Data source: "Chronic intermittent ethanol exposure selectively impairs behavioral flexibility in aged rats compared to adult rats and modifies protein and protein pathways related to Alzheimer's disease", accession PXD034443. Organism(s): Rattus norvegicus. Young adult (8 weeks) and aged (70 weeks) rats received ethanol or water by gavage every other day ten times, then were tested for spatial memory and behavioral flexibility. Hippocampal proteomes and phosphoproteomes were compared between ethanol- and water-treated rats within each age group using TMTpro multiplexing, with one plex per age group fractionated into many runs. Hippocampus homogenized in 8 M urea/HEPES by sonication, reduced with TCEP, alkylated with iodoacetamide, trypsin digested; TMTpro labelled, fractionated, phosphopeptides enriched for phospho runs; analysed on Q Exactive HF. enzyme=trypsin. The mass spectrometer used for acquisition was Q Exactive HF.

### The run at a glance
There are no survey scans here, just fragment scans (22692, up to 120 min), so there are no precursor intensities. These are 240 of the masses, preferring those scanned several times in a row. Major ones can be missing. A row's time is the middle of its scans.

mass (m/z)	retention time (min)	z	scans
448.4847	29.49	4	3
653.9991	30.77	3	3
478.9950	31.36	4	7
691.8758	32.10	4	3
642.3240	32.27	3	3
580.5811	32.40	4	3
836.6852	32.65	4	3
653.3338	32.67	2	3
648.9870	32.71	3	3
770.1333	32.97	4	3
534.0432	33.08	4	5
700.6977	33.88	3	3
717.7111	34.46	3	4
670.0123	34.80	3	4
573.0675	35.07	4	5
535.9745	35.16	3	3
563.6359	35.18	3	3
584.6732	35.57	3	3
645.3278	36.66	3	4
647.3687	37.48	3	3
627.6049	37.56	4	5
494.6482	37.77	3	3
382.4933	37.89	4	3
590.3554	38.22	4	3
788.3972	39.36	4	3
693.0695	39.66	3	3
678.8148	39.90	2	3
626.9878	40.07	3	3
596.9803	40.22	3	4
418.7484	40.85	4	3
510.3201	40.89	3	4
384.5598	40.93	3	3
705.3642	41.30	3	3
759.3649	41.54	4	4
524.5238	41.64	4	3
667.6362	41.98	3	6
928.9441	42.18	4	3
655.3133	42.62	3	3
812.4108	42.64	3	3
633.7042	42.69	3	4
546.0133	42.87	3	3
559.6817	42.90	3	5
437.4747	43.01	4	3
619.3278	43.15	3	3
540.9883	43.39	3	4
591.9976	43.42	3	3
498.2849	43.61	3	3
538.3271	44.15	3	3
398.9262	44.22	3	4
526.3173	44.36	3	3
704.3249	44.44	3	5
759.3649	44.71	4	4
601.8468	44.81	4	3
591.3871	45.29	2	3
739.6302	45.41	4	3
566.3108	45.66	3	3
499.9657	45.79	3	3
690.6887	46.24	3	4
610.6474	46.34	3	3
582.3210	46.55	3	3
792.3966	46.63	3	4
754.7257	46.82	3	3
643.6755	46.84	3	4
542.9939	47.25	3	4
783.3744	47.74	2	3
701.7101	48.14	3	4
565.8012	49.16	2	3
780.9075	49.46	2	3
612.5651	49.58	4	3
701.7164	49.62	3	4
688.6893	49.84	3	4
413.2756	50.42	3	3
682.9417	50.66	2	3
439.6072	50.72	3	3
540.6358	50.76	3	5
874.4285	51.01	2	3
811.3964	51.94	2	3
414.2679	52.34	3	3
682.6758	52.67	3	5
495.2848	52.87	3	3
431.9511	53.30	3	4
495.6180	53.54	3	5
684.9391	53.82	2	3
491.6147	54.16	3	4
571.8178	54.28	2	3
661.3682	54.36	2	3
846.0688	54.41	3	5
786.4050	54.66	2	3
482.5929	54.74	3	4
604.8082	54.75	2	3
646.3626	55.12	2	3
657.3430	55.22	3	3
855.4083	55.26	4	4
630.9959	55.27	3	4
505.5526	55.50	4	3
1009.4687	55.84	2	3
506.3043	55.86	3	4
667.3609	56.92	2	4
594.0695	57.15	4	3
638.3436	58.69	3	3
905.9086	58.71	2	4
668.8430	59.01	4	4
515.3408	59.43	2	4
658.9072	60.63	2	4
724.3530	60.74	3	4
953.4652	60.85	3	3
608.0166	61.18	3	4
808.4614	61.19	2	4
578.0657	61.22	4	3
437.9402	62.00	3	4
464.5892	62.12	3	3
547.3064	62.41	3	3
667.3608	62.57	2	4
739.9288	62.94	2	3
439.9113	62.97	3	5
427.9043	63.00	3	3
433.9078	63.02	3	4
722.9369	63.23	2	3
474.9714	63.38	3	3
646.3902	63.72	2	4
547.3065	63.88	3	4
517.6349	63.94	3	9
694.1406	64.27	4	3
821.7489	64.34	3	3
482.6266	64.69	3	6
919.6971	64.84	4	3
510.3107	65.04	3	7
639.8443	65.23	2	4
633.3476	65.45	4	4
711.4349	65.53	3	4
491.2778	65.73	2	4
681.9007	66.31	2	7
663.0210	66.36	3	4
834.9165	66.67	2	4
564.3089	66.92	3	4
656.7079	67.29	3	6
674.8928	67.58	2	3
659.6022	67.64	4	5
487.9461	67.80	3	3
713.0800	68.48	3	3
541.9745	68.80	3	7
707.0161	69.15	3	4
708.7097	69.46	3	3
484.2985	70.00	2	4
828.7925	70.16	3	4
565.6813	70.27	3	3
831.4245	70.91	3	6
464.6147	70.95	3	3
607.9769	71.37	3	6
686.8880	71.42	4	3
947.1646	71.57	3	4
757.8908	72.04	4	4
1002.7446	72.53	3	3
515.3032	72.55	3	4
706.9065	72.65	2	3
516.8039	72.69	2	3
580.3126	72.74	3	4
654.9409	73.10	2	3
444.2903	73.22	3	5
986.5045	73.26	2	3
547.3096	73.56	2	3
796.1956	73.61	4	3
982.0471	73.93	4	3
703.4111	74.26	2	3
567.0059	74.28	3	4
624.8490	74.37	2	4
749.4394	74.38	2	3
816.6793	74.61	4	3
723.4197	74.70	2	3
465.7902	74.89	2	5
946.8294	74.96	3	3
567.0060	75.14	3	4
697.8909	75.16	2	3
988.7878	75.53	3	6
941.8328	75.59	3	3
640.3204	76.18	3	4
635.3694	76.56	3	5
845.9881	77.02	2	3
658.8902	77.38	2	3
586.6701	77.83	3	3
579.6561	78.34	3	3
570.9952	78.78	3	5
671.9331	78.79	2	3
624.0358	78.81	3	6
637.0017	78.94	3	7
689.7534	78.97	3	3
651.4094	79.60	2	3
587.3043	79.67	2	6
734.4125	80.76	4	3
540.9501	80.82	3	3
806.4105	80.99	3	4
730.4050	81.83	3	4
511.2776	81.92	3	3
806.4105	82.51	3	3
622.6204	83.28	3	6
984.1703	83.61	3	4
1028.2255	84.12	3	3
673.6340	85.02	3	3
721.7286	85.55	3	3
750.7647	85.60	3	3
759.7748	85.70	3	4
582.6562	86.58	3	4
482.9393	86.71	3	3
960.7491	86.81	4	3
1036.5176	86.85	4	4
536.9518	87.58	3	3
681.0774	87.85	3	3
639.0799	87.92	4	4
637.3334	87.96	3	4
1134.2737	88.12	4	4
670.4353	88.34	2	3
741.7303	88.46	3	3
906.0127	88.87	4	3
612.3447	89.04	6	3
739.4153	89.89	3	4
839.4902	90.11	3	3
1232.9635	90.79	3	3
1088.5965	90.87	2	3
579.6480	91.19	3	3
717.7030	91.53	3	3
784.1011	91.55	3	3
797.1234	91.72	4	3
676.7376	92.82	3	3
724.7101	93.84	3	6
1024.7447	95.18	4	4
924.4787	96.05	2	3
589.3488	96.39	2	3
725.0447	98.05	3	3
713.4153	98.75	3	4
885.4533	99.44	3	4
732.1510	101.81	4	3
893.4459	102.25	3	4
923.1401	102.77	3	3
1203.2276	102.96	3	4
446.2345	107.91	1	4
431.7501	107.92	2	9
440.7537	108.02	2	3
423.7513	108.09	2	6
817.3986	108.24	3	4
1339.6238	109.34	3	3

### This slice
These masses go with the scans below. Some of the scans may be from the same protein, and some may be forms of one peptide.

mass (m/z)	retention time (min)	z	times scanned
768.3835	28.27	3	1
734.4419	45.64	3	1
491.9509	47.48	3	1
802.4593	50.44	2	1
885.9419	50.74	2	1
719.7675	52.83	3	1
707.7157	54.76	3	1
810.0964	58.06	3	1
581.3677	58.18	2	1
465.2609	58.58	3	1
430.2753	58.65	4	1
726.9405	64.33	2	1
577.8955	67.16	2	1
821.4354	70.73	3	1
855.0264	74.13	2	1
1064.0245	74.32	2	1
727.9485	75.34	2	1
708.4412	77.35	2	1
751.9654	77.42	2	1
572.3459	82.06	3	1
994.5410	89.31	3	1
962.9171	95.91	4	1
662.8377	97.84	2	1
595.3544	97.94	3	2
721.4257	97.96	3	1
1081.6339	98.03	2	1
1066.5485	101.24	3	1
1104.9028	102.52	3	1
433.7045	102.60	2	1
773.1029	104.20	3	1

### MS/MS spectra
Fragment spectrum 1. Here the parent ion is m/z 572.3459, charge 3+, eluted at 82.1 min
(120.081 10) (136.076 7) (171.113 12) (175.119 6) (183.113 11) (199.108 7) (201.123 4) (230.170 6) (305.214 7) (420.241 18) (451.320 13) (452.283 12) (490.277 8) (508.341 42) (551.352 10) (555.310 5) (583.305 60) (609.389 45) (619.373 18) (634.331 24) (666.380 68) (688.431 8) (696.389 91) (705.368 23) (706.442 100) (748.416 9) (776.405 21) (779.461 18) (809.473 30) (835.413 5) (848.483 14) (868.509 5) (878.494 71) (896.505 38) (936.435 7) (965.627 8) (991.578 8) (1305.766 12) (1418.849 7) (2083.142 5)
Fragment annotation:
- y1 +K[TMTpro], 451.320
- y2 +G, 508.341
- y3 +T, 609.389
- y4 +P, 706.442
- b1 +[TMTpro]-D, 420.241
- b2 +Y, 583.305
- b3 +L, 696.389
- b4 +L, 809.473
- b5 +S, 896.505
- y4-H2O, 688.431
- b5-H2O, 878.494
- b6-H2O, 991.578
- a2, 555.310
- a5, 868.509
- internal PT-CO, 171.113
- internal LS-H2O, 183.113
- internal PT, 199.108
- internal LS, 201.123
- imm. Y, 136.076
- whole tag, 305.214
Match: [TMTpro]-DYLLSLPTGK[TMTpro]
Confidence: high
From: VPS39 subunit of HOPS complex (Vps39, A0A0G2KA50)

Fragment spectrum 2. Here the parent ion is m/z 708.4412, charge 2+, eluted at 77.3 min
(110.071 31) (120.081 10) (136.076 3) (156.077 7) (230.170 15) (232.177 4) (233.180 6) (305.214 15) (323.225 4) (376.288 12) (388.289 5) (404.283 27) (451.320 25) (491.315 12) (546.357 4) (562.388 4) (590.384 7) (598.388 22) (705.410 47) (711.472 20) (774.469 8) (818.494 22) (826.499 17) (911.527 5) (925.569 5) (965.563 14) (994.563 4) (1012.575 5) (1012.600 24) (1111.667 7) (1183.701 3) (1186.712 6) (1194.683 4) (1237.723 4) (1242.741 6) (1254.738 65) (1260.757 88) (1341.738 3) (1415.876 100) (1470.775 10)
Fragment annotation:
- y1 +K[TMTpro], 451.320
- y2 +F, 598.388
- y3 +I, 711.472
- y4 +D, 826.499
- y5 +V, 925.569
- y6 +S, 1012.600
- b1 +[TMTpro]-V, 404.283
- b2 +S, 491.315
- b3 +V, 590.384
- b4 +D, 705.410
- b5 +I, 818.494
- b6 +F, 965.563
- a1, 376.288
- a3, 562.388
- p, 1415.876
- imm. F, 120.081
- whole tag, 305.214
Match: [TMTpro]-VSVDIFK[TMTpro]
Confidence: high
From: ATP-binding cassette sub-family A member 2 (Abca2, Q9ESR9)

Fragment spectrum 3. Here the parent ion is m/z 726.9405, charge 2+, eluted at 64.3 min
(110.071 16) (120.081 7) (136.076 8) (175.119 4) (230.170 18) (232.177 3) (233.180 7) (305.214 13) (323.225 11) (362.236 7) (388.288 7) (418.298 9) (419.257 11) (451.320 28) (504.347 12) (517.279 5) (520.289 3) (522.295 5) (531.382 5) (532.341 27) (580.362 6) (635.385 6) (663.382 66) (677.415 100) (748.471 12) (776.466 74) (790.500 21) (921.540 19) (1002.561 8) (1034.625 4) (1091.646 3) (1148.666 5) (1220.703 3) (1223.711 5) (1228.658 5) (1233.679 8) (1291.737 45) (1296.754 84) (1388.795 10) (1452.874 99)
Fragment annotation:
- y1 +K[TMTpro], 451.320
- y2 +E, 580.362
- y3 +P, 677.415
- y4 +L, 790.500
- y5 +M, 921.540
- y6 +I, 1034.625
- y7 +G, 1091.646
- b1 +[TMTpro]-G, 362.236
- b2 +G, 419.257
- b3 +I, 532.341
- b4 +M, 663.382
- b5 +L, 776.466
- b7 +PE, 1002.561
- a3, 504.347
- a4, 635.385
- a5, 748.471
- p, 1452.874
- whole tag, 305.214
Match: [TMTpro]-GGIMLPEK[TMTpro]
Confidence: high
From: 10 kDa heat shock protein, mitochondrial (Hspe1, P26772)

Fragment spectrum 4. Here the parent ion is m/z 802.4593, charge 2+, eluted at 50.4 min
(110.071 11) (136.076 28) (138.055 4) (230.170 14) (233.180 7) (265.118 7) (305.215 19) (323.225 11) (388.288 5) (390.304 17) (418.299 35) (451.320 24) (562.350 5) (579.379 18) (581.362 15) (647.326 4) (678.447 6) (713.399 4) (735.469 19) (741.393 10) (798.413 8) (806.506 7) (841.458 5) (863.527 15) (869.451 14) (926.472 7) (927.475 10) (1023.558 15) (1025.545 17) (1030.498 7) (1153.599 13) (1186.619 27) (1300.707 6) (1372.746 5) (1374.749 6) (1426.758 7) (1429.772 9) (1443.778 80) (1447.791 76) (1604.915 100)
Fragment annotation:
- y1 +K[TMTpro], 451.320
- y2 +Q, 579.379
- y3 +V, 678.447
- y4 +G, 735.469
- y5 +A, 806.506
- y6 +G, 863.527
- y7 +C[Carbamidomethyl], 1023.558
- y8 +Y, 1186.619
- b1 +[TMTpro]-I, 418.299
- b2 +Y, 581.362
- b3 +C[Carbamidomethyl], 741.393
- b4 +G, 798.413
- b5 +A, 869.451
- b6 +G, 926.472
- b7 +V, 1025.545
- b8 +Q, 1153.599
- y2-NH3, 562.350
- a1, 390.304
- a3, 713.399
- a5, 841.458
- imm. Y, 136.076
- whole tag, 305.215
Match: [TMTpro]-IYC[Carbamidomethyl]GAGVQK[TMTpro]
Confidence: high
From: Protein-L-isoaspartate O-methyltransferase domain-containing protein 1 (Pcmtd1, A0A8I5YBY9)

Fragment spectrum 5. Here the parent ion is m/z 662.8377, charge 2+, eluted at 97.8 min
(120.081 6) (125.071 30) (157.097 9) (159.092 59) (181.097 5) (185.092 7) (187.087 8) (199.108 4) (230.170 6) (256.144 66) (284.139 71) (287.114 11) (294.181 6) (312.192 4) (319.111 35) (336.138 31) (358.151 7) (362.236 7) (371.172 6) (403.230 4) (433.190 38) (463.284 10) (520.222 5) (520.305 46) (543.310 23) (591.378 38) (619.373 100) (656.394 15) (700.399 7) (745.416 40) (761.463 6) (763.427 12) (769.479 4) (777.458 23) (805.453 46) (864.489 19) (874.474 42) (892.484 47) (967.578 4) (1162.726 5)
Fragment annotation:
- y2 +WM, 336.138
- y3 +P, 433.190
- y4 +S, 520.222
- b1 +[TMTpro]-G, 362.236
- b2 +T, 463.284
- b3 +G, 520.305
- b4 +V, 619.373
- b5 +W, 805.453
- b6 +S, 892.484
- b6-H2O, 874.474
- a4, 591.378
- a5, 777.458
- a6, 864.489
- internal GV, 157.097
- internal SP, 185.092
- internal PW-CO, 256.144
- internal PW, 284.139
- internal WSP, 371.172
- imm. W, 159.092
Match: [TMTpro]-GTGVWSPWM
Confidence: high
From: Arylsulfatase B (Arsb, P50430)

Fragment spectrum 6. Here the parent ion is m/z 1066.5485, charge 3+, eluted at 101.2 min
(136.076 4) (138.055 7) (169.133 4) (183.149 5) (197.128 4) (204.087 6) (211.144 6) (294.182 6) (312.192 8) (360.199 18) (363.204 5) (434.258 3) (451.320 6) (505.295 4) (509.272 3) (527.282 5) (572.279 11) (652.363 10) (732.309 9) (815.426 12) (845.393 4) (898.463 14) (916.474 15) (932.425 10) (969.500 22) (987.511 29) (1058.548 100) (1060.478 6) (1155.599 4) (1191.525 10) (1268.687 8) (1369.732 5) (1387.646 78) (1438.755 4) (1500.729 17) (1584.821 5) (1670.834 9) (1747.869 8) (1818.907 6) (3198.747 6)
Fragment annotation:
- y3 +GQR, 360.199
- y5 +PD, 572.279
- y6 +C[Carbamidomethyl], 732.309
- y7 +L, 845.393
- y8 +S, 932.425
- y9 +Q, 1060.478
- y10 +M, 1191.525
- y12 +PV, 1387.646
- y13 +L, 1500.729
- y15 +GI, 1670.834
- b1 +[TMTpro]-E, 434.258
- b2 +A, 505.295
- b3 +F, 652.363
- b4 +Y, 815.426
- b5 +T, 916.474
- b6 +A, 987.511
- b7 +A, 1058.548
- b8 +P, 1155.599
- b9 +L, 1268.687
- b10 +T, 1369.732
- b13 +SAG, 1584.821
- b5-H2O, 898.463
- b6-H2O, 969.500
- b11-H2O, 1438.755
- internal PV-CO, 169.133
- internal PL-CO, 183.149
- internal PV, 197.128
- internal PL, 211.144
- internal PLT-H2O, 294.182
- internal PLT, 312.192
- internal PLTSAG, 527.282
- imm. Y, 136.076
Match: [TMTpro]-EAFYTAAPLTSAGILPVMQSLC[Carbamidomethyl]PDGQR
Confidence: high
From: ATP-binding cassette sub-family A member 2 (Abca2, Q9ESR9)

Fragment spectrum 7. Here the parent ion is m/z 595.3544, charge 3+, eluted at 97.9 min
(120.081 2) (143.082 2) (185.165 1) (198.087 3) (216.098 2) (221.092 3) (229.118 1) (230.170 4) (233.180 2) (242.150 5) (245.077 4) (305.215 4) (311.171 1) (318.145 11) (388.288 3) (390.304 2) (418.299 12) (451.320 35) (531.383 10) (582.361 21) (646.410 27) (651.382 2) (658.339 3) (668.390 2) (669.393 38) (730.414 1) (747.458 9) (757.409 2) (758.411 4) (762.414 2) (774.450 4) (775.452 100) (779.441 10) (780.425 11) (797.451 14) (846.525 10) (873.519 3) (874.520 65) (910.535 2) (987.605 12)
Fragment annotation:
- y1 +K[TMTpro], 451.320
- y2 +M, 582.361
- y3 +S, 669.393
- y4 +Q, 797.451
- y5 +I, 910.535
- b1 +[TMTpro]-L, 418.299
- b2 +L, 531.383
- b3 +D, 646.410
- b4 +E, 775.452
- b5 +V, 874.520
- b6 +I, 987.605
- y3-H2O, 651.382
- y4-H2O, 779.441
- y4-NH3, 780.425
- a1, 390.304
- a4, 747.458
- a5, 846.525
- internal QS-H2O, 198.087
- internal QS, 216.098
- internal LD, 229.118
- internal IQ, 242.150
- internal DE, 245.077
- whole tag, 305.215
Match: [TMTpro]-LLDEVIQSMK[TMTpro]
Confidence: high
From: Exosome complex component RRP43 (Exosc8, A6JVC8)

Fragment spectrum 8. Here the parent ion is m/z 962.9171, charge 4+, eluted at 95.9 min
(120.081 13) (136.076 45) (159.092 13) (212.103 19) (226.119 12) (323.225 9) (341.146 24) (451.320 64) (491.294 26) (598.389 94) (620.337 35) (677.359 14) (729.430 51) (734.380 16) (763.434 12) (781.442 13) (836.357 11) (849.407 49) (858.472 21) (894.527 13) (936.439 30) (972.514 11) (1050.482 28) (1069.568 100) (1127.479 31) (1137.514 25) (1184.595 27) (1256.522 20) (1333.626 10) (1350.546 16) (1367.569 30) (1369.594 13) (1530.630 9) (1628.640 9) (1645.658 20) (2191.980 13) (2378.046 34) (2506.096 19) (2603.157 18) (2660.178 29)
Fragment annotation:
- y1 +K[TMTpro], 451.320
- y2 +F, 598.389
- y3 +M, 729.430
- y4 +E, 858.472
- y5 +N, 972.514
- y6 +P, 1069.568
- y7 +D, 1184.595
- b1 +[TMTpro]-W, 491.294
- b2 +E, 620.337
- b3 +G, 677.359
- b4 +G, 734.380
- b5 +D, 849.407
- b6 +S, 936.439
- b7 +N, 1050.482
- b8 +S, 1137.514
- b10 +DD, 1367.569
- b11 +Y, 1530.630
- b12 +D, 1645.658
- b10-NH3, 1350.546
- b12-NH3, 1628.640
- internal PN, 212.103
- internal PNE, 341.146
- imm. F, 120.081
- imm. Y, 136.076
- imm. W, 159.092
Match: [TMTpro]-WEGGDSNSDDYDLESDMSNGWDPNEMFK[TMTpro]
Confidence: high
From: Ataxin 2-like (Atxn2l, A0A0G2JYE0)

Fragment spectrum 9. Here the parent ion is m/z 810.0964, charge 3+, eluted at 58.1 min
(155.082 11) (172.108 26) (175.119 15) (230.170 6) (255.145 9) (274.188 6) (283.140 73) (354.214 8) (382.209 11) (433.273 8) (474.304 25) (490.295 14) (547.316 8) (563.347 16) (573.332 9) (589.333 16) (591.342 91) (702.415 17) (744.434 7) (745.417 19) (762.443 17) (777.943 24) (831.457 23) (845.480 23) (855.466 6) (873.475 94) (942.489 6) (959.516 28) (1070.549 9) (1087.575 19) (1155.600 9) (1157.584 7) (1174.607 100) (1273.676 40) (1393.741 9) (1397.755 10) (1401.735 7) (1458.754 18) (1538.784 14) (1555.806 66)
Fragment annotation:
- y1 +R, 175.119
- y2 +V, 274.188
- y4 +TV, 474.304
- y5 +D, 589.333
- y6 +L, 702.415
- y7 +E, 831.457
- y8 +Q, 959.516
- y9 +Q, 1087.575
- y10 +S, 1174.607
- y11 +V, 1273.676
- y12 +Q, 1401.735
- y13 +G, 1458.754
- y14 +P, 1555.806
- b2 +[TMTpro]-GA, 433.273
- b3 +G, 490.295
- b4 +T, 591.342
- b6 +PG, 745.417
- b7 +Q, 873.475
- b10 +PGQ, 1155.600
- y8-NH3, 942.489
- y9-NH3, 1070.549
- y10-NH3, 1157.584
- y14-NH3, 1538.784
- b4-H2O, 573.332
- b7-H2O, 855.466
- a4, 563.347
- a7, 845.480
- internal PG, 155.082
- internal PGQ, 283.140
- internal PGQV, 382.209
Match: [TMTpro]-GAGTPGQPGQVSQQELDTVVR
Confidence: high
From: Protein ERGIC-53 (Lman1, Q62902)

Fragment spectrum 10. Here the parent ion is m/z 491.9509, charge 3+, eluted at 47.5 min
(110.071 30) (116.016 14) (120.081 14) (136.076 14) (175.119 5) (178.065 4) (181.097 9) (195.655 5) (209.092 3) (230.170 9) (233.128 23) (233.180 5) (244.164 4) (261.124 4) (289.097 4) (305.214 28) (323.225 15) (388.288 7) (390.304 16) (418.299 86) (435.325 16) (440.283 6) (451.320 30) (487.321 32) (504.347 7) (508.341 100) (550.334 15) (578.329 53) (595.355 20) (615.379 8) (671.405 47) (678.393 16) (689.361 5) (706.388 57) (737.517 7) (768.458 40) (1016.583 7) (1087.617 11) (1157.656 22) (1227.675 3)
Fragment annotation:
- y1 +K[TMTpro], 451.320
- y2 +G, 508.341
- y3 +Y, 671.405
- y4 +P, 768.458
- b1 +[TMTpro]-L, 418.299
- b2 +C[Carbamidomethyl], 578.329
- b3 +Q, 706.388
- b3-NH3, 689.361
- a1, 390.304
- a2, 550.334
- a3, 678.393
- internal PY-CO, 233.128
- internal PY, 261.124
- internal C[Carbamidomethyl]Q, 289.097
- imm. Y, 136.076
- whole tag, 305.214
Match: [TMTpro]-LC[Carbamidomethyl]QPYGK[TMTpro]
Confidence: high
From: RNA-binding motif, single-stranded-interacting protein 1 (Rbms1, Q5PQP1)

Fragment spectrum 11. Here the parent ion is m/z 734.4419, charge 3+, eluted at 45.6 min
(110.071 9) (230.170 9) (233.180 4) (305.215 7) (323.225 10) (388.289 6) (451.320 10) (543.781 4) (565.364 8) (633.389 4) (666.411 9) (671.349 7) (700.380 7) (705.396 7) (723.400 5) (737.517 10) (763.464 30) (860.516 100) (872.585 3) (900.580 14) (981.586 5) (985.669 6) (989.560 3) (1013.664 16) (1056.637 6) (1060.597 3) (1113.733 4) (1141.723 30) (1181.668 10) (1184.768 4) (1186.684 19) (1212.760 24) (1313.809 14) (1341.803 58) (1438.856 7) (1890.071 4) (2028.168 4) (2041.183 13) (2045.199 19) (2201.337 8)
Fragment annotation:
- y1 +K[TMTpro], 451.320
- y2 +N, 565.364
- y3 +T, 666.411
- y4 +P, 763.464
- y5 +P, 860.516
- y6 +E, 989.560
- y7 +A, 1060.597
- b1 +[TMTpro]-K[TMTpro], 737.517
- b2 +Y, 900.580
- b3 +I, 1013.664
- b4 +Q, 1141.723
- b5 +A, 1212.760
- b6 +E, 1341.803
- b7 +P, 1438.856
- a2, 872.585
- a3, 985.669
- a4, 1113.733
- a5, 1184.768
- a6, 1313.809
- whole tag, 305.215
Match: [TMTpro]-K[TMTpro]YIQAEPPTNK[TMTpro]
Confidence: high
From: SWI/SNF related, matrix associated, actin dependent regulator of chromatin, subfamily c, member 2 (Smarcc2, D4A510)

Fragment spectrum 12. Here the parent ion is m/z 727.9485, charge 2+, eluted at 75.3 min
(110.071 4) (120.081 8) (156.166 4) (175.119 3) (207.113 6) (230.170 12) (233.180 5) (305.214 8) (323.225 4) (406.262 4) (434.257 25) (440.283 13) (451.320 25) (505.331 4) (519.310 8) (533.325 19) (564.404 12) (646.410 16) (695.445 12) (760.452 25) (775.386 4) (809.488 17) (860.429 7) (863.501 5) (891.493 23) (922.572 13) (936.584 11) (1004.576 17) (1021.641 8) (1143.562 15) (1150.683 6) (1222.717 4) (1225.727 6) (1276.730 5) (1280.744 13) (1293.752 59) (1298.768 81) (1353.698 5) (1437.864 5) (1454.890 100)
Fragment annotation:
- y1 +K[TMTpro], 451.320
- y2 +L, 564.404
- y3 +M, 695.445
- y4 +N, 809.488
- y5 +L, 922.572
- y6 +V, 1021.641
- b1 +[TMTpro]-E, 434.257
- b2 +V, 533.325
- b3 +L, 646.410
- b4 +N, 760.452
- b5 +M, 891.493
- b6 +L, 1004.576
- a1, 406.262
- a2, 505.331
- a5, 863.501
- p, 1454.890
- whole tag, 305.214
Match: [TMTpro]-EVLNMLK[TMTpro]
Confidence: high
From: Golgi apparatus protein 1 (Glg1, Q62638)

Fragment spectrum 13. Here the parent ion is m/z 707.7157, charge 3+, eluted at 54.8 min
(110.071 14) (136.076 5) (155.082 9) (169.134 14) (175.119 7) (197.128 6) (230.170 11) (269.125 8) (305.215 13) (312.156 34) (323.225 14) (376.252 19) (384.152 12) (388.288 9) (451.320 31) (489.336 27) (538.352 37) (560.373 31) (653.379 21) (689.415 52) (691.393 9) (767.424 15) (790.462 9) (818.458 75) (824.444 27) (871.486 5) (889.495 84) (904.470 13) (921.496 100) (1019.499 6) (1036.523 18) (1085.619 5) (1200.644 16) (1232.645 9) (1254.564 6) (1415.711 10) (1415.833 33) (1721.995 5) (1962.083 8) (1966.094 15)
Fragment annotation:
- y1 +K[TMTpro], 451.320
- y2 +S, 538.352
- y3 +D, 653.379
- y4 +N, 767.424
- y5 +G, 824.444
- y6 +P, 921.496
- y7 +D, 1036.523
- y9 +PV, 1232.645
- b1 +[TMTpro]-A, 376.252
- b2 +I, 489.336
- b3 +A, 560.373
- b4 +E, 689.415
- b5 +E, 818.458
- b6 +A, 889.495
- b8 +PV, 1085.619
- b9 +D, 1200.644
- y6-NH3, 904.470
- y7-NH3, 1019.499
- b6-H2O, 871.486
- a5, 790.462
- internal PG, 155.082
- internal PV-CO, 169.134
- internal PV, 197.128
- internal PGN, 269.125
- internal PVD, 312.156
- internal DPGN, 384.152
- whole tag, 305.215
Match: [TMTpro]-AIAEEAPVDPGNDSK[TMTpro]
Confidence: high
From: Zinc finger CCCH-type with G patch domain-containing protein (Zgpat, Q5PPF5)

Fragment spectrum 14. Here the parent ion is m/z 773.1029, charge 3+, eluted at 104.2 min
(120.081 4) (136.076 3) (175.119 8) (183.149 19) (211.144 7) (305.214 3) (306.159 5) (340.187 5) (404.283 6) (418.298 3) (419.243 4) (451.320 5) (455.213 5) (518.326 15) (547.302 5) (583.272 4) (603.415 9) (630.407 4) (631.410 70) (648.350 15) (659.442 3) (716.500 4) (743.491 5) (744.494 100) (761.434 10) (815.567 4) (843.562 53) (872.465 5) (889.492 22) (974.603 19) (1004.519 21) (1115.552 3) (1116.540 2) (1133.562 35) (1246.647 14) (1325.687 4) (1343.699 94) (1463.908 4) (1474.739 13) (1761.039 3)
Fragment annotation:
- y1 +R, 175.119
- y2 +M, 306.159
- y3 +I, 419.243
- y4 +Q, 547.302
- y5 +T, 648.350
- y6 +L, 761.434
- y7 +Q, 889.492
- y8 +D, 1004.519
- y9 +E, 1133.562
- y10 +I, 1246.647
- y11 +P, 1343.699
- y12 +M, 1474.739
- b1 +[TMTpro]-V, 404.283
- b3 +GG, 518.326
- b4 +I, 631.410
- b5 +L, 744.494
- b6 +V, 843.562
- b7 +M, 974.603
- y7-NH3, 872.465
- y9-H2O, 1115.552
- y9-NH3, 1116.540
- y11-H2O, 1325.687
- a4, 603.415
- a5, 716.500
- a6, 815.567
- internal PI-CO, 183.149
- internal PI, 211.144
- internal PIE, 340.187
- internal PIED, 455.213
- internal PIEDQ, 583.272
- whole tag, 305.214
Match: [TMTpro]-VGGILVMPIEDQLTQIMR
Confidence: high
From: Protein-L-isoaspartate O-methyltransferase domain-containing protein 1 (Pcmtd1, A0A8I5YBY9)

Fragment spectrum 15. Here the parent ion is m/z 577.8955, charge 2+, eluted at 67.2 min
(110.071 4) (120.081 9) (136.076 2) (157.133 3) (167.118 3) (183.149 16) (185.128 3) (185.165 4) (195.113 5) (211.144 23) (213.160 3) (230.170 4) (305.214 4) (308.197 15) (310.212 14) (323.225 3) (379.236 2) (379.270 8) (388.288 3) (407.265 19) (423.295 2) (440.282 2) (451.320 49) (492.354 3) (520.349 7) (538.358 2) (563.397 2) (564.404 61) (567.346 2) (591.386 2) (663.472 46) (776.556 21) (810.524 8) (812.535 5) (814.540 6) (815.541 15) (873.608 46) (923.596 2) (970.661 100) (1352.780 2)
Fragment annotation:
- y1 +K[TMTpro], 451.320
- y2 +I, 564.404
- y3 +V, 663.472
- y4 +L, 776.556
- y5 +P, 873.608
- y6 +P, 970.661
- b2 +LA, 185.128
- b4 +PP, 379.236
- b6 +LV, 591.386
- b2-H2O, 167.118
- a2, 157.133
- internal PL-CO, 183.149
- internal LV-CO, 185.165
- internal PP, 195.113
- internal PL, 211.144
- internal LV, 213.160
- internal PPL, 308.197
- internal PLV, 310.212
- internal PPLV, 407.265
- internal PLVI, 423.295
- internal PPLVI, 520.349
- whole tag, 305.214
Match: LAPPLVIK[TMTpro]
Confidence: high
From: Ornithine aminotransferase, mitochondrial (Oat, P04182)

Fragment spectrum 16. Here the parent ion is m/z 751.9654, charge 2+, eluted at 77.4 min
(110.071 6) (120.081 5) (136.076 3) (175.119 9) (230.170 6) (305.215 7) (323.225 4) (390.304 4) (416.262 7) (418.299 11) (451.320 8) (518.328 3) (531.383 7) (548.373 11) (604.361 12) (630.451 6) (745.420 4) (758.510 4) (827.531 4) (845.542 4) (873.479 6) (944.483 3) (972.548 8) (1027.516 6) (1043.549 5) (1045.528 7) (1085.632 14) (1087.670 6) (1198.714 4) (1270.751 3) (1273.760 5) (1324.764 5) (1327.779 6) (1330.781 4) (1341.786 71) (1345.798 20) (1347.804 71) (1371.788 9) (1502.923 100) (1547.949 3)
Fragment annotation:
- y1 +R, 175.119
- y3 +LQ, 416.262
- y6 +SIE, 745.420
- y7 +Q, 873.479
- y8 +V, 972.548
- y9 +L, 1085.632
- b1 +[TMTpro]-L, 418.299
- b2 +L, 531.383
- b3 +V, 630.451
- b4 +Q, 758.510
- b5 +S, 845.542
- b7 +IE, 1087.670
- b5-H2O, 827.531
- a1, 390.304
- p, 1502.923
- whole tag, 305.215
Match: [TMTpro]-LLVQSIELQR
Confidence: high
From: VPS39 subunit of HOPS complex (Vps39, A0A0G2KA50)

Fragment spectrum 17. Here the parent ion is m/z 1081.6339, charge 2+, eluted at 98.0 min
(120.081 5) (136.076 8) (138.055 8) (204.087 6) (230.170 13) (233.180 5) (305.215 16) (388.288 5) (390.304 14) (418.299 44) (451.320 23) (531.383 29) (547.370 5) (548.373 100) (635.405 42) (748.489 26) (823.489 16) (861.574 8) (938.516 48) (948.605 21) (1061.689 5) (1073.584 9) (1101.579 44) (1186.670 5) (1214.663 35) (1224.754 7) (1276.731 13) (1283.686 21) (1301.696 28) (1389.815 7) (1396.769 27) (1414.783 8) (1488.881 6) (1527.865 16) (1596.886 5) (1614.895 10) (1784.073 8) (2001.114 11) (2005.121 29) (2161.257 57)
Fragment annotation:
- y1 +K[TMTpro], 451.320
- y2 +P, 548.373
- y3 +S, 635.405
- y4 +L, 748.489
- y5 +I, 861.574
- y6 +S, 948.605
- y7 +I, 1061.689
- y8 +Y, 1224.754
- b1 +[TMTpro]-I, 418.299
- b2 +I, 531.383
- b4 +YE, 823.489
- b5 +D, 938.516
- b6 +Y, 1101.579
- b7 +I, 1214.663
- b8 +S, 1301.696
- b9 +I, 1414.783
- b10 +L, 1527.865
- b11 +S, 1614.895
- b8-H2O, 1283.686
- b9-H2O, 1396.769
- b11-H2O, 1596.886
- a1, 390.304
- a6, 1073.584
- a7, 1186.670
- imm. Y, 136.076
- whole tag, 305.215
Match: [TMTpro]-IIYEDYISILSPK[TMTpro]
Confidence: high
From: Regulator of G-protein signaling 20 (Rgs20, A0A8I6GBE3)

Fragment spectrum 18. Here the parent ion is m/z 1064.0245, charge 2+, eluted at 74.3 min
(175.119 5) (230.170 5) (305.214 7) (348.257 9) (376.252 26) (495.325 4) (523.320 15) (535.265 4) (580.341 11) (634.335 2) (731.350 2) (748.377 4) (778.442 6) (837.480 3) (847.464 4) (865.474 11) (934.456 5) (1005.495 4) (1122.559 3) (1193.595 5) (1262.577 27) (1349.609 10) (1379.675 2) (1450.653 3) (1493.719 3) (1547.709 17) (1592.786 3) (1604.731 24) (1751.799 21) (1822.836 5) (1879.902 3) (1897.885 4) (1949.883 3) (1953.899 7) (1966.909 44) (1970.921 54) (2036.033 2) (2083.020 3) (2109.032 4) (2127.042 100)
Fragment annotation:
- y1 +R, 175.119
- y4 +C[Carbamidomethyl]VT, 535.265
- y5 +V, 634.335
- y6 +N, 748.377
- y7 +W, 934.456
- y8 +A, 1005.495
- y10 +PC[Carbamidomethyl], 1262.577
- y11 +S, 1349.609
- y12 +T, 1450.653
- y13 +P, 1547.709
- y14 +G, 1604.731
- y15 +F, 1751.799
- b1 +[TMTpro]-A, 376.252
- b2 +F, 523.320
- b3 +G, 580.341
- b5 +PT, 778.442
- b6 +S, 865.474
- b8 +PC[Carbamidomethyl], 1122.559
- b9 +A, 1193.595
- b10 +W, 1379.675
- b11 +N, 1493.719
- b12 +V, 1592.786
- y6-NH3, 731.350
- b6-H2O, 847.464
- a1, 348.257
- a2, 495.325
- a6, 837.480
- p, 2127.042
- whole tag, 305.214
Match: [TMTpro]-AFGPTSPC[Carbamidomethyl]AWNVC[Carbamidomethyl]VTR
Confidence: high
From: Protein phosphatase 6, regulatory subunit 2 (Ppp6r2, A0A0G2JV49)

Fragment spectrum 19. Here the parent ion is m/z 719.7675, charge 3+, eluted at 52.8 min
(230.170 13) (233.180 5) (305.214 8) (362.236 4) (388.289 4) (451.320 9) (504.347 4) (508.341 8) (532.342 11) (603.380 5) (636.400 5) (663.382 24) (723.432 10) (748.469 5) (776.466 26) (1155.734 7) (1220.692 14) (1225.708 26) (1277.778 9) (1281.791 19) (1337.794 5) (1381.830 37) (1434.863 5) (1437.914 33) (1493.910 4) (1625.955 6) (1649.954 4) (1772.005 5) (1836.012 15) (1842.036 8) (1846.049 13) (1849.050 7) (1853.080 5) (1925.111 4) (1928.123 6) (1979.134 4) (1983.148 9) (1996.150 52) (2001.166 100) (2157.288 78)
Relative to scan 3, the neutral mass is about 704.41 Da heavier. Recurring here: scan 3's b1, b3, b4, b5 and y1. Shifted by that mass: that scan's y3 to 1381.830 (y7 here), y5 to 1625.955 (y9 here).
Fragment annotation:
- y1 +K[TMTpro], 451.320
- y2 +G, 508.341
- y3 +Q, 636.400
- y4 +S, 723.432
- y5 +K[TMTpro], 1155.734
- y7 +PE, 1381.830
- y9 +ML, 1625.955
- b1 +[TMTpro]-G, 362.236
- b3 +GI, 532.342
- b4 +M, 663.382
- b5 +L, 776.466
- b8 +PEK[TMTpro], 1434.863
- b10 +SQ, 1649.954
- a3, 504.347
- a5, 748.469
- p, 2157.288
- whole tag, 305.214
Match: [TMTpro]-GGIMLPEK[TMTpro]SQGK[TMTpro]
Confidence: high
From: 10 kDa heat shock protein, mitochondrial (Hspe1, P26772)

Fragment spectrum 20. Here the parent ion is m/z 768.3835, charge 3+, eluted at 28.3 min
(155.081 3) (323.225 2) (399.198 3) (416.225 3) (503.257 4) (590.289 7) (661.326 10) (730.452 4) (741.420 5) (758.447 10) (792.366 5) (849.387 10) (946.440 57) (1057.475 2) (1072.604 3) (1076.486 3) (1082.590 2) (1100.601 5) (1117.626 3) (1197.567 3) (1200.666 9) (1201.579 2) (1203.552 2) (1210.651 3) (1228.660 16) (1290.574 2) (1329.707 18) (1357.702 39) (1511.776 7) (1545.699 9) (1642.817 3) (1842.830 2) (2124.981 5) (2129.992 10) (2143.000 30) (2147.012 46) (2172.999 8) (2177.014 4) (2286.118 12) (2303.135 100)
Fragment annotation:
- y4, 416.225
- y5 +S, 503.257
- y6 +S, 590.289
- y7 +A, 661.326
- y8 +M, 792.366
- y9 +G, 849.387
- y10 +P, 946.440
- y12 +QE, 1203.552
- y13 +S, 1290.574
- y16 +PGT, 1545.699
- y19 +PAE, 1842.830
- b4, 758.447
- b8, 1100.601
- b9 +Q, 1228.660
- b10 +E, 1357.702
- b12 +PG, 1511.776
- b13 +M, 1642.817
- y4-NH3, 399.198
- y11-H2O, 1057.475
- b4-NH3, 741.420
- b8-H2O, 1082.590
- b9-H2O, 1210.651
- a4, 730.452
- a8, 1072.604
- a9, 1200.666
- a10, 1329.707
- p, 2303.135
- internal PG, 155.081
Match: [TMTpro]-RPAEPGTSQEPGMASSPSGR
Confidence: high
From: ATP-binding cassette sub-family A member 2 (Abca2, Q9ESR9)

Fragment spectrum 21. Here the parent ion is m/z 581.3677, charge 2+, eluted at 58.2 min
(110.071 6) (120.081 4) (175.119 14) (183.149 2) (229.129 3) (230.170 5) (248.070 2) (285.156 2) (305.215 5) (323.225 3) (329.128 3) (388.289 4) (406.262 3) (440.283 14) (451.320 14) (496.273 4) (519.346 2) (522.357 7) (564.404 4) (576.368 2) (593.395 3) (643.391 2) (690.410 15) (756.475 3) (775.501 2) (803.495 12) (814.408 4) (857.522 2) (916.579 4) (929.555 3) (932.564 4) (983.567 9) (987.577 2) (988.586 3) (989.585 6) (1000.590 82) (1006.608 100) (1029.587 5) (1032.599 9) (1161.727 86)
Fragment annotation:
- y1 +R, 175.119
- y6, 643.391
- y7 +I, 756.475
- b1 +[TMTpro]-T, 406.262
- b2 +I, 519.346
- b3 +G, 576.368
- b4 +N, 690.410
- b5 +L, 803.495
- b6 +I, 916.579
- y2-NH3, 229.129
- a5, 775.501
- p, 1161.727
- whole tag, 305.215
Match: [TMTpro]-TIGNLIAR
Confidence: fairly high
From: Protein phosphatase 6, regulatory subunit 2 (Ppp6r2, A0A0G2JV49)

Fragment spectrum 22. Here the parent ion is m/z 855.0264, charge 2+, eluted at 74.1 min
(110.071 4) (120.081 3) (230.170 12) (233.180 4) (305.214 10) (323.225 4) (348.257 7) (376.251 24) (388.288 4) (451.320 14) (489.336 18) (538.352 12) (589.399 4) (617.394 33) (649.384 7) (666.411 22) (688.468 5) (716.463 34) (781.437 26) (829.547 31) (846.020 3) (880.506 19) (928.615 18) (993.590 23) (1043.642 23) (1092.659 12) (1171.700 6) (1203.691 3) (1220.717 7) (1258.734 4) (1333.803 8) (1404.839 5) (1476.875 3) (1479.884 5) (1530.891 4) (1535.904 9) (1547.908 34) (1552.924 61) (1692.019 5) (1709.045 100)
Fragment annotation:
- y1 +K[TMTpro], 451.320
- y2 +S, 538.352
- y3 +Q, 666.411
- y4 +D, 781.437
- y5 +V, 880.506
- y6 +L, 993.590
- y7 +V, 1092.659
- y8 +Q, 1220.717
- y9 +L, 1333.803
- b1 +[TMTpro]-A, 376.251
- b2 +L, 489.336
- b3 +Q, 617.394
- b4 +V, 716.463
- b5 +L, 829.547
- b6 +V, 928.615
- b7 +D, 1043.642
- b8 +Q, 1171.700
- b9 +S, 1258.734
- y3-NH3, 649.384
- y8-NH3, 1203.691
- a1, 348.257
- a3, 589.399
- a4, 688.468
- p-H2O^2, 846.020
- p, 1709.045
- whole tag, 305.214
Match: [TMTpro]-ALQVLVDQSK[TMTpro]
Confidence: high
From: VPS39 subunit of HOPS complex (Vps39, A0A0G2KA50)

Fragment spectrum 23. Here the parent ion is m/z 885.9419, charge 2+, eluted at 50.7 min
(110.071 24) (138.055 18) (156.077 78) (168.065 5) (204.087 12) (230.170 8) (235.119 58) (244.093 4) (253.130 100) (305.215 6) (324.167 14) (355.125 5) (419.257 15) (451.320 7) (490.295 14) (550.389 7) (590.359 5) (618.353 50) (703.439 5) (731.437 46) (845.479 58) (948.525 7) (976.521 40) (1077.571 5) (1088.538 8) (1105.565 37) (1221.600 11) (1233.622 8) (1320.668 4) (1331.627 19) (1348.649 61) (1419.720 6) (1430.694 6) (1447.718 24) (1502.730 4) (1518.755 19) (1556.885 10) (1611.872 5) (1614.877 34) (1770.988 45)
Fragment annotation:
- y1 +H, 156.077
- y2 +P, 253.130
- y3 +A, 324.167
- b1 +[TMTpro]-N, 419.257
- b2 +A, 490.295
- b3 +Q, 618.353
- b4 +L, 731.437
- b5 +N, 845.479
- b6 +M, 976.521
- b7 +E, 1105.565
- b8 +Q, 1233.622
- b9 +D, 1348.649
- b10 +V, 1447.718
- b11 +A, 1518.755
- y2-H2O, 235.119
- b7-NH3, 1088.538
- b9-NH3, 1331.627
- b10-NH3, 1430.694
- a3, 590.359
- a4, 703.439
- a6, 948.525
- a7, 1077.571
- a10, 1419.720
- internal QD, 244.093
- imm. H, 110.071
- whole tag, 305.215
Match: [TMTpro]-NAQLNMEQDVAPH
Confidence: high
From: Nicotinamide phosphoribosyltransferase (Nampt, Q80Z29)

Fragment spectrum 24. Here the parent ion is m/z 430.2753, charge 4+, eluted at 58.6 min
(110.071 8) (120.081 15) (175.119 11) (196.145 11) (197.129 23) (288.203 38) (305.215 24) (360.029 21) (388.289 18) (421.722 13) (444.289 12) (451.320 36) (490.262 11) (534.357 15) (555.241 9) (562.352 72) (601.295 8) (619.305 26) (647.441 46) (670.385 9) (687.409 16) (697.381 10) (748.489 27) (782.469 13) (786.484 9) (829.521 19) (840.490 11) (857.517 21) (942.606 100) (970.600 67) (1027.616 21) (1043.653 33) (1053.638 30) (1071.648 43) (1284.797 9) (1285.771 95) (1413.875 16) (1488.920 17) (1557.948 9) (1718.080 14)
Fragment annotation:
- y1 +K[TMTpro], 451.320
- y2 +T[Dehydrated], 534.357
- y3 +L, 647.441
- y4 +T, 748.489
- b3 +[TMTpro]-RPE, 687.409
- b5 +LG, 857.517
- b6 +I, 970.600
- b7 +T, 1071.648
- b3-NH3, 670.385
- b5-NH3, 840.490
- b7-H2O, 1053.638
- a5, 829.521
- a6, 942.606
- a7, 1043.653
- p, 1718.080
- whole tag, 305.215
Match: [TMTpro]-RPELGITLT[Dehydrated]K[TMTpro]
Confidence: fairly high
From: Glycogenin-1 (Gyg1, O08730)

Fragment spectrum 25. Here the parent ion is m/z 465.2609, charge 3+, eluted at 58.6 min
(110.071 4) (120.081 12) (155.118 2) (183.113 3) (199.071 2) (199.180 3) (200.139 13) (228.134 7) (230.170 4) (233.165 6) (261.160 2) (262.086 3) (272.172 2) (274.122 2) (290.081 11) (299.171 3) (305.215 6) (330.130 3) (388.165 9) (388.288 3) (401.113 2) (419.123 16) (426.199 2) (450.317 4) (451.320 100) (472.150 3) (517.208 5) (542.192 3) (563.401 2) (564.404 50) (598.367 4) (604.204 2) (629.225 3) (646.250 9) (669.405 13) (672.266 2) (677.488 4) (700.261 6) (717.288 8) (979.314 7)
Fragment annotation:
- y1 +K[TMTpro], 451.320
- y2 +L, 564.404
- y3 +L, 677.488
- b2 +NL, 228.134
- b3 +C[Carbamidomethyl], 388.165
- b4 +E, 517.208
- b5 +E, 646.250
- b6 +A, 717.288
- b5-NH3, 629.225
- b6-NH3, 700.261
- a2, 200.139
- internal C[Carbamidomethyl]E-CO, 262.086
- internal LC[Carbamidomethyl], 274.122
- internal C[Carbamidomethyl]E, 290.081
- internal EEA, 330.130
- internal C[Carbamidomethyl]EE-H2O, 401.113
- internal C[Carbamidomethyl]EE, 419.123
- whole tag, 305.215
Match: NLC[Carbamidomethyl]EEALLK[TMTpro]
Confidence: high
From: Armadillo repeat-containing protein 1 (Armc1, A0A9K3Y717)

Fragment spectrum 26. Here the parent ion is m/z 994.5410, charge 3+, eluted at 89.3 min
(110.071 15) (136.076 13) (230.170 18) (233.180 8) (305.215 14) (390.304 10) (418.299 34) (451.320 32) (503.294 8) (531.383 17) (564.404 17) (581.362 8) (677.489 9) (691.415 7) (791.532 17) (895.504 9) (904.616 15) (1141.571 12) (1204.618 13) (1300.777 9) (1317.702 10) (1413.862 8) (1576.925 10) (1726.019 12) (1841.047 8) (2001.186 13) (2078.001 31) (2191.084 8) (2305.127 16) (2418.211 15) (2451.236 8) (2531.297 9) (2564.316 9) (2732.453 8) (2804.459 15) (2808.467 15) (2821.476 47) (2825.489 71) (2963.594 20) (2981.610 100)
Fragment annotation:
- y1 +K[TMTpro], 451.320
- y2 +L, 564.404
- y3 +L, 677.489
- y4 +N, 791.532
- y5 +I, 904.616
- y9, 1726.019
- y10 +D, 1841.047
- y15, 2451.236
- y16 +I, 2564.316
- b1 +[TMTpro]-L, 418.299
- b2 +I, 531.383
- b3 +C[Carbamidomethyl], 691.415
- b5 +GF, 895.504
- b7 +MD, 1141.571
- b12, 2078.001
- b13 +I, 2191.084
- b14 +N, 2305.127
- b15 +L, 2418.211
- b16 +L, 2531.297
- a1, 390.304
- p, 2981.610
- whole tag, 305.215
Match: [TMTpro]-LIC[Carbamidomethyl]GFMDDC[Carbamidomethyl]K[TMTpro]NDINLLK[TMTpro]
Confidence: high
From: Golgi apparatus protein 1 (Glg1, Q62638)

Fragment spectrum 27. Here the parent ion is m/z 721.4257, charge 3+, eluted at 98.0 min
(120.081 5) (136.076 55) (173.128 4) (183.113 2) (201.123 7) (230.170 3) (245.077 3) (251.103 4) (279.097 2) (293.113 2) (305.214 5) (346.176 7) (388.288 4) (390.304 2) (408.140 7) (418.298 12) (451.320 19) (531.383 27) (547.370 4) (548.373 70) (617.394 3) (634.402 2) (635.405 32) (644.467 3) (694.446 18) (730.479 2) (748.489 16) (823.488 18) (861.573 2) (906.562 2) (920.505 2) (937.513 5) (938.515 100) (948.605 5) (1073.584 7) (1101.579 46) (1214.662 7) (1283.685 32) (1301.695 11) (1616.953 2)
Same neutral mass as scan 17, at another charge and at about the same time. The peaks in common include scan 17's b7, b8, y1, y2, y3, y4, y5 and y6.
Fragment annotation:
- y1 +K[TMTpro], 451.320
- y2 +P, 548.373
- y3 +S, 635.405
- y4 +L, 748.489
- y5 +I, 861.573
- y6 +S, 948.605
- b1 +[TMTpro]-I, 418.298
- b2 +I, 531.383
- b3 +Y, 694.446
- b4 +E, 823.488
- b5 +D, 938.515
- b6 +Y, 1101.579
- b7 +I, 1214.662
- b8 +S, 1301.695
- y3-H2O, 617.394
- y4-H2O, 730.479
- b5-H2O, 920.505
- b8-H2O, 1283.685
- a1, 390.304
- a6, 1073.584
- internal IS-CO, 173.128
- internal IS-H2O, 183.113
- internal IS, 201.123
- internal ED, 245.077
- internal DY-CO, 251.103
- internal DY, 279.097
- internal YE, 293.113
- internal YED, 408.140
- imm. Y, 136.076
- whole tag, 305.214
Match: [TMTpro]-IIYEDYISILSPK[TMTpro]
Confidence: high
From: Regulator of G-protein signaling 20 (Rgs20, A0A8I6GBE3)

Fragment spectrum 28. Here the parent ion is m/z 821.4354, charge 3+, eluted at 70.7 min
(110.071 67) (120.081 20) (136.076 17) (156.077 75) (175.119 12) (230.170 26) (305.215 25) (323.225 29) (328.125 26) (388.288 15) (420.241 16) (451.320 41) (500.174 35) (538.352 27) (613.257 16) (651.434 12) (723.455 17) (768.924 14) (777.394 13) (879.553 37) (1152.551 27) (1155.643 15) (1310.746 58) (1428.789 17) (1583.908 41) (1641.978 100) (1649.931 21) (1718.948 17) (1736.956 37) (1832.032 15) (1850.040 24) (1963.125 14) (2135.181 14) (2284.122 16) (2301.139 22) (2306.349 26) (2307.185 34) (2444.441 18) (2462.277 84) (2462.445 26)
Fragment annotation:
- y1 +H, 156.077
- y3 +GD, 328.125
- y5 +GD, 500.174
- y6 +L, 613.257
- y11, 1152.551
- b1 +[TMTpro]-D, 420.241
- b4 +VEE, 777.394
- b6 +TK[TMTpro], 1310.746
- b8^2 +PE, 768.924
- b9 +L, 1649.931
- b10 +S, 1736.956
- b11 +L, 1850.040
- b12 +L, 1963.125
- b14 +GD, 2135.181
- b10-H2O, 1718.948
- b11-H2O, 1832.032
- p, 2462.277
- imm. H, 110.071
- whole tag, 305.215
Match: [TMTpro]-DVEETK[TMTpro]PELSLLGDGDH
Confidence: high
From: Isoamyl acetate-hydrolyzing esterase 1 homolog (Iah1, Q711G3)

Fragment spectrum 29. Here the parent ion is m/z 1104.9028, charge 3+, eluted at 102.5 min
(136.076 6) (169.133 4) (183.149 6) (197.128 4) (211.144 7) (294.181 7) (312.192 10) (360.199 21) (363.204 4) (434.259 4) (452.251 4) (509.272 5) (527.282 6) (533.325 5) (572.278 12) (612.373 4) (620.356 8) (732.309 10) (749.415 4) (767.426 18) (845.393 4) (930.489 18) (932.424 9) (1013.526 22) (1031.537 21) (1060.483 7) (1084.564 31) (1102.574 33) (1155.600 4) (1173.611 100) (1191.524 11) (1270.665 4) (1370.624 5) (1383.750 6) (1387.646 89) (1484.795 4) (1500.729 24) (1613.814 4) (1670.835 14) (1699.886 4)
Fragment annotation:
- y3 +GQR, 360.199
- y5 +PD, 572.278
- y6 +C[Carbamidomethyl], 732.309
- y7 +L, 845.393
- y8 +S, 932.424
- y9 +Q, 1060.483
- y10 +M, 1191.524
- y12 +PV, 1387.646
- y13 +L, 1500.729
- y14 +I, 1613.814
- y15 +G, 1670.835
- b1 +[TMTpro]-E, 434.259
- b2 +V, 533.325
- b3 +S, 620.356
- b4 +F, 767.426
- b5 +Y, 930.489
- b6 +T, 1031.537
- b7 +A, 1102.574
- b8 +A, 1173.611
- b9 +P, 1270.665
- b10 +L, 1383.750
- b11 +T, 1484.795
- b14 +SAG, 1699.886
- y12-NH3, 1370.624
- b4-H2O, 749.415
- b6-H2O, 1013.526
- b7-H2O, 1084.564
- b8-H2O, 1155.600
- internal PV-CO, 169.133
- internal PL-CO, 183.149
- internal PV, 197.128
- internal PL, 211.144
- internal PLT-H2O, 294.181
- internal PLT, 312.192
- internal PLTSAG, 527.282
- imm. Y, 136.076
Match: [TMTpro]-EVSFYTAAPLTSAGILPVMQSLC[Carbamidomethyl]PDGQR
Confidence: high
From: a variant or close relative of ATP-binding cassette sub-family A member 2 (Abca2, Q9ESR9)

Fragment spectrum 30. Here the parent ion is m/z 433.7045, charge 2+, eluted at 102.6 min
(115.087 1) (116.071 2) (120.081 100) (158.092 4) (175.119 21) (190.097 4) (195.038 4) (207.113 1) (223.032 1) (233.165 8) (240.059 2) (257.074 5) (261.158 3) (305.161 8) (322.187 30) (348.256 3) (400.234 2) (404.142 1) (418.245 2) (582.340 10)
Fragment annotation: none made
Match: no peptide assigned

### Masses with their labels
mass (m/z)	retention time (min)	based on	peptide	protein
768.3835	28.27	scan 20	[TMTpro]-RPAEPGTSQEPGMASSPSGR	Abca2
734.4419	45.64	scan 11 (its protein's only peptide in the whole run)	[TMTpro]-K[TMTpro]YIQAEPPTNK[TMTpro]	Smarcc2 (rests on one peptide)
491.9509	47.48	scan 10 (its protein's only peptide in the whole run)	[TMTpro]-LC[Carbamidomethyl]QPYGK[TMTpro]	Rbms1 (rests on one peptide)
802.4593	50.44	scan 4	[TMTpro]-IYC[Carbamidomethyl]GAGVQK[TMTpro]	Pcmtd1
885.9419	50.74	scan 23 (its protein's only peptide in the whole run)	[TMTpro]-NAQLNMEQDVAPH	Nampt (rests on one peptide)
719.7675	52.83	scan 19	[TMTpro]-GGIMLPEK[TMTpro]SQGK[TMTpro]	Hspe1
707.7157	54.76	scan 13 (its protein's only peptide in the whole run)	[TMTpro]-AIAEEAPVDPGNDSK[TMTpro]	Zgpat (rests on one peptide)
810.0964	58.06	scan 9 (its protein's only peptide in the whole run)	[TMTpro]-GAGTPGQPGQVSQQELDTVVR	Lman1 (rests on one peptide)
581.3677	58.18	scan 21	[TMTpro]-TIGNLIAR	Ppp6r2
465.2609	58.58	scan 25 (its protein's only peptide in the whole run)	NLC[Carbamidomethyl]EEALLK[TMTpro]	Armc1 (rests on one peptide)
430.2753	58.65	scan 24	[TMTpro]-RPELGITLT[Dehydrated]K[TMTpro]	Gyg1
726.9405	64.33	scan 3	[TMTpro]-GGIMLPEK[TMTpro]	Hspe1
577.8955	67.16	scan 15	LAPPLVIK[TMTpro]	Oat
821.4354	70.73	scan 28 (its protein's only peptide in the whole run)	[TMTpro]-DVEETK[TMTpro]PELSLLGDGDH	Iah1 (rests on one peptide)
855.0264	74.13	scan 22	[TMTpro]-ALQVLVDQSK[TMTpro]	Vps39
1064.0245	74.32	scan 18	[TMTpro]-AFGPTSPC[Carbamidomethyl]AWNVC[Carbamidomethyl]VTR	Ppp6r2
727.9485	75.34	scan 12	[TMTpro]-EVLNMLK[TMTpro]	Glg1
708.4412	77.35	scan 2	[TMTpro]-VSVDIFK[TMTpro]	Abca2
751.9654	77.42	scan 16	[TMTpro]-LLVQSIELQR	Vps39
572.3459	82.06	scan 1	[TMTpro]-DYLLSLPTGK[TMTpro]	Vps39
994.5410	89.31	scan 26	[TMTpro]-LIC[Carbamidomethyl]GFMDDC[Carbamidomethyl]K[TMTpro]NDINLLK[TMTpro]	Glg1
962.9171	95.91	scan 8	[TMTpro]-WEGGDSNSDDYDLESDMSNGWDPNEMFK[TMTpro]	Atxn2l
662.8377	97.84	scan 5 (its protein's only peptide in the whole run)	[TMTpro]-GTGVWSPWM	Arsb (rests on one peptide)
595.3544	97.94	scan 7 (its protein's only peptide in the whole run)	[TMTpro]-LLDEVIQSMK[TMTpro]	Exosc8 (rests on one peptide)
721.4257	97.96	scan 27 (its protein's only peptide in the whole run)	[TMTpro]-IIYEDYISILSPK[TMTpro]	Rgs20 (rests on one peptide)
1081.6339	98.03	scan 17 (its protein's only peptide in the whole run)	[TMTpro]-IIYEDYISILSPK[TMTpro]	Rgs20 (rests on one peptide)
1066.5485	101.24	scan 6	[TMTpro]-EAFYTAAPLTSAGILPVMQSLC[Carbamidomethyl]PDGQR	Abca2
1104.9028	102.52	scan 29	[TMTpro]-EVSFYTAAPLTSAGILPVMQSLC[Carbamidomethyl]PDGQR	a variant or close relative of Abca2
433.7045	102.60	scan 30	unknown	-
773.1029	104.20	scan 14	[TMTpro]-VGGILVMPIEDQLTQIMR	Pcmtd1

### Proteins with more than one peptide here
- Scans 1, 16 and 22: 3 peptides of VPS39 subunit of HOPS complex (Vps39, A0A0G2KA50). These scans cover residues 272-281, 516-525 and 634-643 of its 884 residues.
- Scans 2, 6, 20 and 29: 4 peptides of ATP-binding cassette sub-family A member 2 (Abca2, Q9ESR9) or of its close relatives.
- Scans 3 and 19: 2 peptides of 10 kDa heat shock protein, mitochondrial (Hspe1, P26772). These scans cover residues 29-40 of its 102 residues.
- Scans 4 and 14: 2 peptides of Protein-L-isoaspartate O-methyltransferase domain-containing protein 1 (Pcmtd1, A0A8I5YBY9). These scans cover residues 170-178 and 190-207 of its 364 residues.
- Scans 12 and 26: 2 peptides of Golgi apparatus protein 1 (Glg1, Q62638). These scans cover residues 225-241 and 1041-1047 of its 1171 residues.
- Scans 18 and 21: 2 peptides of Protein phosphatase 6, regulatory subunit 2 (Ppp6r2, A0A0G2JV49). These scans cover residues 127-134 and 792-807 of its 949 residues.